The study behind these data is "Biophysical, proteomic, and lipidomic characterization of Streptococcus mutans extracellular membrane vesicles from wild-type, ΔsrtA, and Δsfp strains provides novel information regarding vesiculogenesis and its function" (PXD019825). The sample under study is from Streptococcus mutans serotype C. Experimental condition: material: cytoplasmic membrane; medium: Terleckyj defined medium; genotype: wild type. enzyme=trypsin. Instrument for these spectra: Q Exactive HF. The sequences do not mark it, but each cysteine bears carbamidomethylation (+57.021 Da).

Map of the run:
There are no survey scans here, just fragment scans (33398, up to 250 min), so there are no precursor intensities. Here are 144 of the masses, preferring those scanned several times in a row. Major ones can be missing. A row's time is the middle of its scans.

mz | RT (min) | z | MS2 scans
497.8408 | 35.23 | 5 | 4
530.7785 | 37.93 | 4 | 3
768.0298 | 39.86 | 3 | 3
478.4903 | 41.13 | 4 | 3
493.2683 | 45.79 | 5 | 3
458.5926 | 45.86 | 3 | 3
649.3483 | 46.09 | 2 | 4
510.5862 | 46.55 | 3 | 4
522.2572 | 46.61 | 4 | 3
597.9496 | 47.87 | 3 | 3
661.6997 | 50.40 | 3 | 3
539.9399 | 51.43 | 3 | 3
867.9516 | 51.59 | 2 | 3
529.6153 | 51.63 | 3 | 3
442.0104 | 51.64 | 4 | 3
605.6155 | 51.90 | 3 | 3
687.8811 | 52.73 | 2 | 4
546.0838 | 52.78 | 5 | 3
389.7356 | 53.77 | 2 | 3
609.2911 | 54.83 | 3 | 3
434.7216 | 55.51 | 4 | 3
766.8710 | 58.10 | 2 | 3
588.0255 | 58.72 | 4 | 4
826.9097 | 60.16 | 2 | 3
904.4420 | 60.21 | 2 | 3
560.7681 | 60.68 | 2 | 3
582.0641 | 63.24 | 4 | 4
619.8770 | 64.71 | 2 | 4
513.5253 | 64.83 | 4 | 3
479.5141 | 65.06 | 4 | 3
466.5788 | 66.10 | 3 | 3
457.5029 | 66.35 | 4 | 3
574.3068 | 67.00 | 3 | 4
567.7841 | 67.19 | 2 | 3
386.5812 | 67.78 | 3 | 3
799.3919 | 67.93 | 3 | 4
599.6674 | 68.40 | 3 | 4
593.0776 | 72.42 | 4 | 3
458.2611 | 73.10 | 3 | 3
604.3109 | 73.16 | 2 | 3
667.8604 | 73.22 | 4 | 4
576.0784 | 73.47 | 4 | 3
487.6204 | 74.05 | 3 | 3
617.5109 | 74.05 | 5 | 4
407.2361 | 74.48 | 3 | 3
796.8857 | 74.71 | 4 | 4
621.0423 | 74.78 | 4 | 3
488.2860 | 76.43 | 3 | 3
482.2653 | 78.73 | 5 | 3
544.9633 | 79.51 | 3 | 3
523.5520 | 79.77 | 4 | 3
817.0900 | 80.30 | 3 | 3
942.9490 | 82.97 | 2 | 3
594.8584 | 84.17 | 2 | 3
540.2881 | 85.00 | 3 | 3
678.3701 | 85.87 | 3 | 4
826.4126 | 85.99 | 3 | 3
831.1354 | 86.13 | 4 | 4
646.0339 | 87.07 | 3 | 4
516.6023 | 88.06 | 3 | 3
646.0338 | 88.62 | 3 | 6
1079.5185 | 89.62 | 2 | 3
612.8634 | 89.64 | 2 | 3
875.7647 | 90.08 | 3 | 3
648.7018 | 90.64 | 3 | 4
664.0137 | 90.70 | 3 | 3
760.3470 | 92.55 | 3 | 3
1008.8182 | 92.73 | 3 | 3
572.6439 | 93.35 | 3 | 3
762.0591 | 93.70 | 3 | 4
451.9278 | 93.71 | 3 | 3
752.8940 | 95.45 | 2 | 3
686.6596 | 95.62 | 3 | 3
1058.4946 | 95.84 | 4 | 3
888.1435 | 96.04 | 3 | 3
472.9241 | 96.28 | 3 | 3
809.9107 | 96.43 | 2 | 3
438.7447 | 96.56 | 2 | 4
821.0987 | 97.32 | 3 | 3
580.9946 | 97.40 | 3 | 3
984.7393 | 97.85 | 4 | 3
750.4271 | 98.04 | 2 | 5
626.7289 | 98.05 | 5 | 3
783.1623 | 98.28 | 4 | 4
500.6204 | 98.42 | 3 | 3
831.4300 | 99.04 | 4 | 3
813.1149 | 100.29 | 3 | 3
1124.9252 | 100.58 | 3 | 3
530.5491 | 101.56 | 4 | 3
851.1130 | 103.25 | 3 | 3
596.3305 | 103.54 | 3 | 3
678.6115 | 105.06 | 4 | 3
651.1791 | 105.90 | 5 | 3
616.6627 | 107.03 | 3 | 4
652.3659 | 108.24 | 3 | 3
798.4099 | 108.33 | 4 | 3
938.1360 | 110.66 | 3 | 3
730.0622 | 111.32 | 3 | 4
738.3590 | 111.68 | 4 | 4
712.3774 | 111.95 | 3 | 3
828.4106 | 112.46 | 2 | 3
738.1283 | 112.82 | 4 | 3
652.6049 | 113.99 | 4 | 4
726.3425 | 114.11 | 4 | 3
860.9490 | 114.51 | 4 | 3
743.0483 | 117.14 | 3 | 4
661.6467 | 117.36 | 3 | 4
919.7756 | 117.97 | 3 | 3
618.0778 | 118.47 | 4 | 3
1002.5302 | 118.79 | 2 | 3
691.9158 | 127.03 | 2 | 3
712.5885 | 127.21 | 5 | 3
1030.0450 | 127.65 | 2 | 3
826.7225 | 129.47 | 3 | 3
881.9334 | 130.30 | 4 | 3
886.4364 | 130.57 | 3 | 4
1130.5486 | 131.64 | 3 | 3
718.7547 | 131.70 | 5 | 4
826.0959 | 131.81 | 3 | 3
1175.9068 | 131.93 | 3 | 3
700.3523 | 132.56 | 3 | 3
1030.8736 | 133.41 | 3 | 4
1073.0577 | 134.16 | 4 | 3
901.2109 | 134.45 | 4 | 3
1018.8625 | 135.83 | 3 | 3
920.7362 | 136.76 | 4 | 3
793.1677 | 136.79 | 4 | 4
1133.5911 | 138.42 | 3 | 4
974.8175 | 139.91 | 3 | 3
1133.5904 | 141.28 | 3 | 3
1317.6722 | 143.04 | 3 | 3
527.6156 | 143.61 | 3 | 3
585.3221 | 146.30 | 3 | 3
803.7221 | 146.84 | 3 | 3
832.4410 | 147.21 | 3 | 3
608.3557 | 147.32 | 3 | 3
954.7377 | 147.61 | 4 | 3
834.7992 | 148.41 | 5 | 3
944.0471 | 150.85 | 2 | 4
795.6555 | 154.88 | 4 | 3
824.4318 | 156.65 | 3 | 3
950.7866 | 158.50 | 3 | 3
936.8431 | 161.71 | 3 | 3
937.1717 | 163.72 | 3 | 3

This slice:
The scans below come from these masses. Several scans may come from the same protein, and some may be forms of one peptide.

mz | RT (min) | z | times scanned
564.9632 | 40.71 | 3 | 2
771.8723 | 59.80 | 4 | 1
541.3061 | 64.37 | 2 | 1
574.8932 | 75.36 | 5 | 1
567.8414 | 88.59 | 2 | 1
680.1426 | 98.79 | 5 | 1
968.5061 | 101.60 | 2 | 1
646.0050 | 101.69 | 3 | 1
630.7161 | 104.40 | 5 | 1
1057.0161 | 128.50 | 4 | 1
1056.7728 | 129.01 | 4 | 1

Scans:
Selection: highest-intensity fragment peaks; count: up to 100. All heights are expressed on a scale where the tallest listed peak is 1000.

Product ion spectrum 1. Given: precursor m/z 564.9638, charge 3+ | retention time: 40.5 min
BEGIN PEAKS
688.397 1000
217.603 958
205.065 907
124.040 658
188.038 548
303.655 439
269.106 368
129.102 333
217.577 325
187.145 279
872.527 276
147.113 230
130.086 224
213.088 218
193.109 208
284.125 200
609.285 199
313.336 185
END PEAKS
Fragment ions:
m/z 147.113: y1 +K
m/z 688.397: y7
m/z 872.527: y9 +AL
m/z 269.106: b2 +HM
m/z 609.285: b5 +KPD
m/z 129.102: y1-H2O
m/z 130.086: y1-NH3
m/z 284.125: internal-PDA
Peptide call: HMKPDPDALGSQVGLK
Probability: 90%
Alternatives: none

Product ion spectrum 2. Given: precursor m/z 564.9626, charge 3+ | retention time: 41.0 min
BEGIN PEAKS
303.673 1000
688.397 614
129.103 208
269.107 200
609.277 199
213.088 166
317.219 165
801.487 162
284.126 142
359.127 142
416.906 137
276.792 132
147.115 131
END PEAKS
The same precursor as scan 1. The peaks in common include that scan's b2, b5, y1 and y7.
Fragment ions:
m/z 147.115: y1 +K
m/z 317.219: y3 +GL
m/z 688.397: y7
m/z 801.487: y8 +L
m/z 269.107: b2 +HM
m/z 609.277: b5 +KPD
m/z 129.103: y1-H2O
m/z 213.088: internal-PD
m/z 284.126: internal-PDA
Peptide call: HMKPDPDALGSQVGLK
Probability: 90%
Alternatives: none

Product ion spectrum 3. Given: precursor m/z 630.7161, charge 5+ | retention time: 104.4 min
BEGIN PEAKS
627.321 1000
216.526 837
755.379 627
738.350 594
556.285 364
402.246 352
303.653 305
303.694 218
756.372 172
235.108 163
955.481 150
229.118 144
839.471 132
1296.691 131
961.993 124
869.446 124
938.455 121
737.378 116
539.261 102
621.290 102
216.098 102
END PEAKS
Fragment ions:
m/z 556.285: y5
m/z 627.321: y6 +A
m/z 755.379: y7 +Q
m/z 1296.691: y12
m/z 539.261: y5-NH3
m/z 738.350: y7-NH3
m/z 216.098: internal-NT
m/z 229.118: internal-DI
Peptide call: YKDFTENTDIVYGVHAVIESLQANTGHK
Probability: 60%
Alternatives: none

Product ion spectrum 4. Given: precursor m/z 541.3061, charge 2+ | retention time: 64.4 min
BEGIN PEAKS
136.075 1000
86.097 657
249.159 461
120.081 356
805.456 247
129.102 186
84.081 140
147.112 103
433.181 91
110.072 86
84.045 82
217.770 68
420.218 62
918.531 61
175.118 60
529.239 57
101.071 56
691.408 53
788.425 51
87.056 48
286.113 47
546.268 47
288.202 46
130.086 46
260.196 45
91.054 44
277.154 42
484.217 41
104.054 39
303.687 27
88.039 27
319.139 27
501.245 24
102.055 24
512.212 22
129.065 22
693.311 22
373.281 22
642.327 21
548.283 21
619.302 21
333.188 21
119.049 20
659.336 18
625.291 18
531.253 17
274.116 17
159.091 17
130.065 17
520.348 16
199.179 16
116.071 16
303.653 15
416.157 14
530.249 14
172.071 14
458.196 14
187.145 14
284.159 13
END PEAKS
Fragment ions:
m/z 147.112: y1 +K
m/z 260.196: y2 +I
m/z 373.281: y3 +L
m/z 520.348: y4 +F
m/z 691.408: y6 +GN
m/z 805.456: y7 +N
m/z 918.531: y8 +L
m/z 277.154: b2 +YL
m/z 129.102: y1-H2O
m/z 130.086: y1-NH3
m/z 788.425: y7-NH3
m/z 249.159: a2
m/z 172.071: internal-NG
m/z 286.113: internal-NGN
m/z 319.139: internal-GNF
m/z 433.181: internal-NGNF
m/z 84.081: imm K-NH3
m/z 86.097: imm L/I
m/z 87.056: imm N
m/z 120.081: imm F
m/z 136.075: imm Y
Peptide call: YLNGNFLIK
Probability: 99%
Alternatives: none

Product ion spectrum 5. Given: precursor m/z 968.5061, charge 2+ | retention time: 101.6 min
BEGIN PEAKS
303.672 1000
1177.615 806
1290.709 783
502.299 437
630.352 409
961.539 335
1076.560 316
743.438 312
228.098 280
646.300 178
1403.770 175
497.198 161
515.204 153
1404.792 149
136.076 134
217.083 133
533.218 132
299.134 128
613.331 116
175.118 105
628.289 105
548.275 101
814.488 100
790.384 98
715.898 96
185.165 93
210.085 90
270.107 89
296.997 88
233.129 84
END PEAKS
Fragment ions:
m/z 502.299: y4
m/z 630.352: y5 +Q
m/z 743.438: y6 +L
m/z 814.488: y7 +A
m/z 961.539: y8 +F
m/z 1076.560: y9 +D
m/z 1177.615: y10 +T
m/z 1290.709: y11 +I
m/z 1403.770: y12 +I
m/z 533.218: b6
m/z 646.300: b7 +I
m/z 613.331: y5-NH3
m/z 228.098: b3-H2O
m/z 299.134: b4-H2O
m/z 515.204: b6-H2O
m/z 628.289: b7-H2O
m/z 217.083: internal-SE
Peptide call: ASSASEIITDFALQNQLK
Probability: 99%
Alternatives: none

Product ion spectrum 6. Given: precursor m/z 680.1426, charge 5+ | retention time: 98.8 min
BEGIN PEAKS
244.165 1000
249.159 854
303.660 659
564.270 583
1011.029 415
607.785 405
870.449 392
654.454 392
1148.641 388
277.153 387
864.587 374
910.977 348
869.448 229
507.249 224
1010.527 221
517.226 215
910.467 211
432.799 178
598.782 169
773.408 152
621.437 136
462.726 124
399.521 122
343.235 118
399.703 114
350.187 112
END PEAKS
Fragment ions:
m/z 244.165: y4²⁺
m/z 910.467: y15²⁺
m/z 1010.527: y17²⁺ +SL
m/z 517.226: b6
m/z 399.703: b9²⁺ +PLA
m/z 507.249: b12²⁺ +SGA
m/z 564.270: b13²⁺ +N
m/z 607.785: b14²⁺ +S
m/z 462.726: b11-H2O²⁺
m/z 598.782: b14-H2O²⁺
m/z 910.977: y15²⁺ isotope
m/z 1011.029: y17²⁺ isotope
Peptide call: HAGGGHPLASGANSYSLAENEDIYQELKNLLK
Probability: 90%
Alternatives: none

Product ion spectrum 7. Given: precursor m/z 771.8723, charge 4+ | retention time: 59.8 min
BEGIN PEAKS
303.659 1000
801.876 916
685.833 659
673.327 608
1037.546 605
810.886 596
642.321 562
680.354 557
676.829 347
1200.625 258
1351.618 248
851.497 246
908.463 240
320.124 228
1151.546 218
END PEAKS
Fragment ions:
m/z 680.354: y5
m/z 908.463: y7 +DI
m/z 1151.546: y9 +NE
m/z 1351.618: y11 +AE
m/z 673.327: b7
m/z 642.321: b14²⁺
m/z 685.833: b15²⁺ +S
m/z 810.886: b17²⁺ +YS
m/z 676.829: b15-H2O²⁺
m/z 801.876: b17-H2O²⁺
Peptide call: RHAGGGHPLASGANSYSLAENEDIYQELK
Probability: 90%
Alternatives: none

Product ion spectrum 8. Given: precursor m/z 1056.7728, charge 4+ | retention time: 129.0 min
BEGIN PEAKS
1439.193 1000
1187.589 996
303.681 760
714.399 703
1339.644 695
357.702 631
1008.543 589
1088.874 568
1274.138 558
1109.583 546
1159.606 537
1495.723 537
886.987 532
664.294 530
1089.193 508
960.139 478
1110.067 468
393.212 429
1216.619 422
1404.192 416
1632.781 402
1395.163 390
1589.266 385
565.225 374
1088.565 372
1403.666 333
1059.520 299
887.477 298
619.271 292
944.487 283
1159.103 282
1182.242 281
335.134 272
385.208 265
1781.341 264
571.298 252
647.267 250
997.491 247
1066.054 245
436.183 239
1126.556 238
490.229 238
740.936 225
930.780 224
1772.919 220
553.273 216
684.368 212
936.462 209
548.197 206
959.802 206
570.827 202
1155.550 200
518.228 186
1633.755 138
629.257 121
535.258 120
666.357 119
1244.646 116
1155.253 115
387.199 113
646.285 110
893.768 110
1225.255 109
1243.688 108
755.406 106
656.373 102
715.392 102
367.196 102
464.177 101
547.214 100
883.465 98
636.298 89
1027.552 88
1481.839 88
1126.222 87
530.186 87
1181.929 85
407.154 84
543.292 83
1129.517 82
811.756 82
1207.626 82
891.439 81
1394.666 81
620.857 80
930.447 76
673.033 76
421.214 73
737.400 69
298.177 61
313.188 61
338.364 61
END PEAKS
Fragment ions:
m/z 714.399: y6
m/z 357.702: y6²⁺
m/z 1027.552: y9 +VVD
m/z 570.827: y10²⁺ +I
m/z 740.936: y14²⁺
m/z 886.987: y16²⁺ +YE
m/z 944.487: y17²⁺ +D
m/z 1008.543: y18²⁺ +K
m/z 1066.054: y19²⁺ +D
m/z 1109.583: y20²⁺ +S
m/z 1159.103: y21²⁺ +V
m/z 1216.619: y22²⁺ +D
m/z 1274.138: y23²⁺ +D
m/z 1339.644: y24²⁺ +M
m/z 1403.666: y25²⁺ +Q
m/z 1439.193: y26²⁺ +A
m/z 959.802: y26³⁺
m/z 1495.723: y27²⁺ +L
m/z 997.491: y27³⁺
m/z 1059.520: y28³⁺ +W
m/z 1126.222: y30³⁺ +LS
m/z 1155.253: y31³⁺ +S
m/z 1187.589: y32³⁺ +P
m/z 421.214: b4
m/z 535.258: b5 +N
m/z 664.294: b6 +E
m/z 1207.626: y22-H2O²⁺
m/z 1394.666: y25-H2O²⁺
m/z 1395.163: y25-NH3²⁺
m/z 518.228: b5-NH3
m/z 646.285: b6-H2O
m/z 647.267: b6-NH3
m/z 393.212: a4
m/z 636.298: a6
m/z 298.177: internal-PSL
m/z 313.188: internal-LAQ
m/z 335.134: internal-GYN
m/z 385.208: internal-PSLS
m/z 387.199: internal-LSW
m/z 407.154: internal-YNE
m/z 436.183: internal-TGYN
m/z 464.177: internal-GYNE
m/z 684.368: internal-PSLSWL
m/z 960.139: y26³⁺ isotope
m/z 1126.556: y30³⁺ isotope
m/z 1159.606: y21²⁺ isotope
Peptide call: VTGYNEPSLSWLAQMDDVSDKDYEGALVIVVDTANRPR
Probability: 99%
Alternatives: none

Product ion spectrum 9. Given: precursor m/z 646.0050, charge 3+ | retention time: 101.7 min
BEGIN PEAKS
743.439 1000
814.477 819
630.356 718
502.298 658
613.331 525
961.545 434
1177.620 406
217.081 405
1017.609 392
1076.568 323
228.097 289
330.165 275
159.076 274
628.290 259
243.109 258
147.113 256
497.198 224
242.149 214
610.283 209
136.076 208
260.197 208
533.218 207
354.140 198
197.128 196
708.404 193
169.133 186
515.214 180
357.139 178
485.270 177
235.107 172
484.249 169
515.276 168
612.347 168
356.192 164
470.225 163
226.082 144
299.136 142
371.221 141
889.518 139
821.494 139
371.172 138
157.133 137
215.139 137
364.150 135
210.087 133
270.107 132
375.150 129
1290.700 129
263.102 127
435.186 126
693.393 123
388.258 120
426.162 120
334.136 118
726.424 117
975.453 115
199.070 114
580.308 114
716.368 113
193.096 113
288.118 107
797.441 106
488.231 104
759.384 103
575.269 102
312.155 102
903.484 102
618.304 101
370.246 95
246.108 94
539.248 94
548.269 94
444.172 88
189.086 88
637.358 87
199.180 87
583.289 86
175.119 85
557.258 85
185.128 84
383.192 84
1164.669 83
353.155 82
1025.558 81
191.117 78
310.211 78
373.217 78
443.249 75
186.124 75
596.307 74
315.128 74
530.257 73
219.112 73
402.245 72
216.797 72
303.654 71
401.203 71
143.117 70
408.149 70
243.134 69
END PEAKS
Same neutral mass as scan 5, in a different charge state and at about the same time. Shared peaks include scan 5's y4, y5, y6, y7, y8, y9, y10 and y11.
Fragment ions:
m/z 147.113: y1 +K
m/z 260.197: y2 +L
m/z 388.258: y3 +Q
m/z 502.298: y4 +N
m/z 630.356: y5 +Q
m/z 743.439: y6 +L
m/z 814.477: y7 +A
m/z 961.545: y8 +F
m/z 1076.568: y9 +D
m/z 1177.620: y10 +T
m/z 1290.700: y11 +I
m/z 159.076: b2 +AS
m/z 246.108: b3 +S
m/z 533.218: b6 +ASE
m/z 759.384: b8 +II
m/z 975.453: b10 +TD
m/z 370.246: y3-H2O
m/z 485.270: y4-NH3
m/z 613.331: y5-NH3
m/z 580.308: y10-H2O²⁺
m/z 693.393: y12-H2O²⁺
m/z 228.097: b3-H2O
m/z 299.136: b4-H2O
m/z 515.214: b6-H2O
m/z 628.290: b7-H2O
m/z 157.133: internal-AL-CO
m/z 185.128: internal-AL
m/z 189.086: internal-SE-CO
m/z 191.117: internal-FA-CO
m/z 197.128: internal-IT-H2O
m/z 199.070: internal-SE-H2O
m/z 215.139: internal-IT
m/z 217.081: internal-SE
m/z 219.112: internal-FA
m/z 235.107: internal-DF-CO
m/z 242.149: internal-LQ
m/z 243.109: internal-QN
m/z 243.134: internal-EI
m/z 263.102: internal-DF
m/z 270.107: internal-ASE-H2O
m/z 288.118: internal-ASE
m/z 312.155: internal-SEI-H2O
m/z 330.165: internal-SEI
m/z 356.192: internal-LQN
m/z 364.150: internal-TDF
m/z 375.150: internal-SASE
m/z 401.203: internal-ASEI
m/z 435.186: internal-TDFA
m/z 443.249: internal-SEII
m/z 484.249: internal-LQNQ
Peptide call: ASSASEIITDFALQNQLK
Probability: 99%
Alternatives: none

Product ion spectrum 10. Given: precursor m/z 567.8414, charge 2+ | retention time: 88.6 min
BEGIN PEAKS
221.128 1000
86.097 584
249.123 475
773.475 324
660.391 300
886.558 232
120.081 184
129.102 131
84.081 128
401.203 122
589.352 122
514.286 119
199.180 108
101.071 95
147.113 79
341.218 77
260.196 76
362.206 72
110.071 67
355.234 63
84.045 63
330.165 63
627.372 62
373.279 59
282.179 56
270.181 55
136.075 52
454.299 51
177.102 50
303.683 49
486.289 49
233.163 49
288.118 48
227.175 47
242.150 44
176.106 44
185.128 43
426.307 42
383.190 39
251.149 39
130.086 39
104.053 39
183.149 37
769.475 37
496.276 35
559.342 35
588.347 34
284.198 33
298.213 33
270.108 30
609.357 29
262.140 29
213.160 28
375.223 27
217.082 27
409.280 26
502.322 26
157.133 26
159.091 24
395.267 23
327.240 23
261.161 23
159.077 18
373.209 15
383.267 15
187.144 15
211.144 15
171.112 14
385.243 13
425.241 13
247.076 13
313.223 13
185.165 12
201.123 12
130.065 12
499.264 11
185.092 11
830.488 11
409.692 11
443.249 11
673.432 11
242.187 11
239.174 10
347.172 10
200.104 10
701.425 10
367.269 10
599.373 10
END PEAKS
Fragment ions:
m/z 147.113: y1 +K
m/z 260.196: y2 +L
m/z 373.279: y3 +L
m/z 502.322: y4 +E
m/z 589.352: y5 +S
m/z 660.391: y6 +A
m/z 773.475: y7 +I
m/z 886.558: y8 +I
m/z 249.123: b2 +TF
m/z 362.206: b3 +I
m/z 129.102: y1-H2O
m/z 130.086: y1-NH3
m/z 221.128: a2
m/z 157.133: internal-IA-CO
m/z 159.077: internal-AS
m/z 185.128: internal-IA
m/z 199.180: internal-II-CO
m/z 217.082: internal-SE
m/z 227.175: internal-II
m/z 233.163: internal-FI-CO
m/z 261.161: internal-FI
m/z 270.108: internal-ASE-H2O
m/z 288.118: internal-ASE
m/z 298.213: internal-IIA
m/z 330.165: internal-SEL
m/z 385.243: internal-IIAS
m/z 401.203: internal-IASE
m/z 443.249: internal-SELL
m/z 84.045: imm E-H2O
m/z 84.081: imm K-NH3
m/z 86.097: imm L/I
m/z 120.081: imm F
Peptide call: TFIIASELLK
Probability: 99%
Alternatives: none
Probable co-eluting peptide: KLAQFLQTPIAIIDK, charge 3, m/z 567.01; its peaks: b2 242.187, y2 262.140, b3 313.223, y3 375.223, y5 559.342, b5 588.347, y7 769.475

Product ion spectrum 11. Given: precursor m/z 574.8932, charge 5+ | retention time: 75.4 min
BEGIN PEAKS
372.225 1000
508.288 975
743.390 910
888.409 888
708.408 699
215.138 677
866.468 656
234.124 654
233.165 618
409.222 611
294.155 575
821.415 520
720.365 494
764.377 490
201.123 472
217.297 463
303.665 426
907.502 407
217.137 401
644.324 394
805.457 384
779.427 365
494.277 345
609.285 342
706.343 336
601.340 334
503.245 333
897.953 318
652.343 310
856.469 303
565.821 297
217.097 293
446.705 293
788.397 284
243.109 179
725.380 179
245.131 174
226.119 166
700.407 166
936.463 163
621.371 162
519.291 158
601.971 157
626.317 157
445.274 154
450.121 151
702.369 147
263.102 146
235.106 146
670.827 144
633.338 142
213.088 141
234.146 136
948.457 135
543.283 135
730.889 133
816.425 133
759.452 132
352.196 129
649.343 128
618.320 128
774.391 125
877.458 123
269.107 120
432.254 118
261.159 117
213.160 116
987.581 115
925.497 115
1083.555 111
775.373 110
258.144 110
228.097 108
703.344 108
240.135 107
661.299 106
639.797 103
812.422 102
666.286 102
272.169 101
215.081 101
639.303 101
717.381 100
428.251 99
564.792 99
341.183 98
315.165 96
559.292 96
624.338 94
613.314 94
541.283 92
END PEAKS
Fragment ions:
m/z 372.225: y3 +PQK
m/z 519.291: y4 +F
m/z 633.338: y5 +N
m/z 720.365: y6 +S
m/z 821.415: y7 +T
m/z 269.107: b2 +HM
m/z 609.285: b5 +KPD
m/z 706.343: b6 +P
m/z 446.705: b8²⁺ +DA
m/z 503.245: b9²⁺ +L
m/z 639.303: b12²⁺ +GSQ
m/z 601.971: b17³⁺
m/z 258.144: y2-NH3
m/z 702.369: y6-H2O
m/z 703.344: y6-NH3
Peptide call: HMKPDPDALGSQVGLKEMITSNFPQK selected as M+2
Probability: 85%
Alternatives: HMKPDPDALGSQ(deam)VGLKEMITSNFPQK selected as M+1, 5%
A deamidated peptide is hard to tell from a heavier isotope of the unmodified one.

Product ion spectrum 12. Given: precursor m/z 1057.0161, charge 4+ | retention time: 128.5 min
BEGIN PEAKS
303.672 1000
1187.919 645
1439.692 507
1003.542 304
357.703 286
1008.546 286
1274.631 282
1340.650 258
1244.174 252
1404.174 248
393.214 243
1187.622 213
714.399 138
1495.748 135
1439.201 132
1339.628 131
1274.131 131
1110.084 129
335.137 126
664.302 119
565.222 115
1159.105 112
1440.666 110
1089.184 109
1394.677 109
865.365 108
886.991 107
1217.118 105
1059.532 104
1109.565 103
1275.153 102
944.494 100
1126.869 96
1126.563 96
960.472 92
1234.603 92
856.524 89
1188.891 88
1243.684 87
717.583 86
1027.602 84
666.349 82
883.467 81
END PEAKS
Fragment ions:
m/z 714.399: y6
m/z 357.703: y6²⁺
m/z 886.991: y16²⁺
m/z 944.494: y17²⁺ +D
m/z 1008.546: y18²⁺ +K
m/z 1109.565: y20²⁺ +SD
m/z 1159.105: y21²⁺ +V
m/z 1274.131: y23²⁺ +DD
m/z 1439.201: y26²⁺ +AQM
m/z 1495.748: y27²⁺ +L
m/z 1059.532: y28³⁺ +W
m/z 664.302: b6
m/z 1394.677: y25-H2O²⁺
m/z 335.137: internal-GYN
m/z 1274.631: y23²⁺ isotope
m/z 1439.692: y26²⁺ isotope
Peptide call: VTGYNEPSLSWLAQMDDVSDKDYEGALVIVVDTANRPR selected as M+1
Probability: 60%
Alternatives: VTGYNEPSLSWLAQ(deam)MDDVSDKDYEGALVIVVDTANRPR, 20%; VTGYN(deam)EPSLSWLAQMDDVSDKDYEGALVIVVDTANRPR, 5%

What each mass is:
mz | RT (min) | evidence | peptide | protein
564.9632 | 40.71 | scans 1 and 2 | HMKPDPDALGSQVGLK | nrnA
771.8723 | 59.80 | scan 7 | RHAGGGHPLASGANSYSLAENEDIYQELK | nrnA
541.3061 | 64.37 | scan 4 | YLNGNFLIK | nrnA
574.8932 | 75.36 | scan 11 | HMKPDPDALGSQVGLKEMITSNFPQK selected as M+2 | nrnA
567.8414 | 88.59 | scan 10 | TFIIASELLK | nrnA
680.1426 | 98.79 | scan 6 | HAGGGHPLASGANSYSLAENEDIYQELKNLLK | nrnA
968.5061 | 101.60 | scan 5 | ASSASEIITDFALQNQLK | nrnA
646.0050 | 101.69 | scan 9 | ASSASEIITDFALQNQLK | nrnA
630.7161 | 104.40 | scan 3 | YKDFTENTDIVYGVHAVIESLQANTGHK (uncertain) | tRNA/rRNA methyltransferase (Q8DWA3), if the peptide is right
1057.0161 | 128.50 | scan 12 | VTGYNEPSLSWLAQMDDVSDKDYEGALVIVVDTANRPR selected as M+1 (modification uncertain) | nrnA
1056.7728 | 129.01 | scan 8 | VTGYNEPSLSWLAQMDDVSDKDYEGALVIVVDTANRPR | nrnA

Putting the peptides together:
- Scans 1, 2, 4, 5, 6, 7, 8, 9, 10, 11 and 12: 8 peptides of Probable bifunctional oligoribonuclease and PAP phosphatase NrnA (nrnA, Q8DTN6). These scans cover residues 22-47, 51-88, 94-102, 122-139, 168-177 and 278-310 of its 310 residues.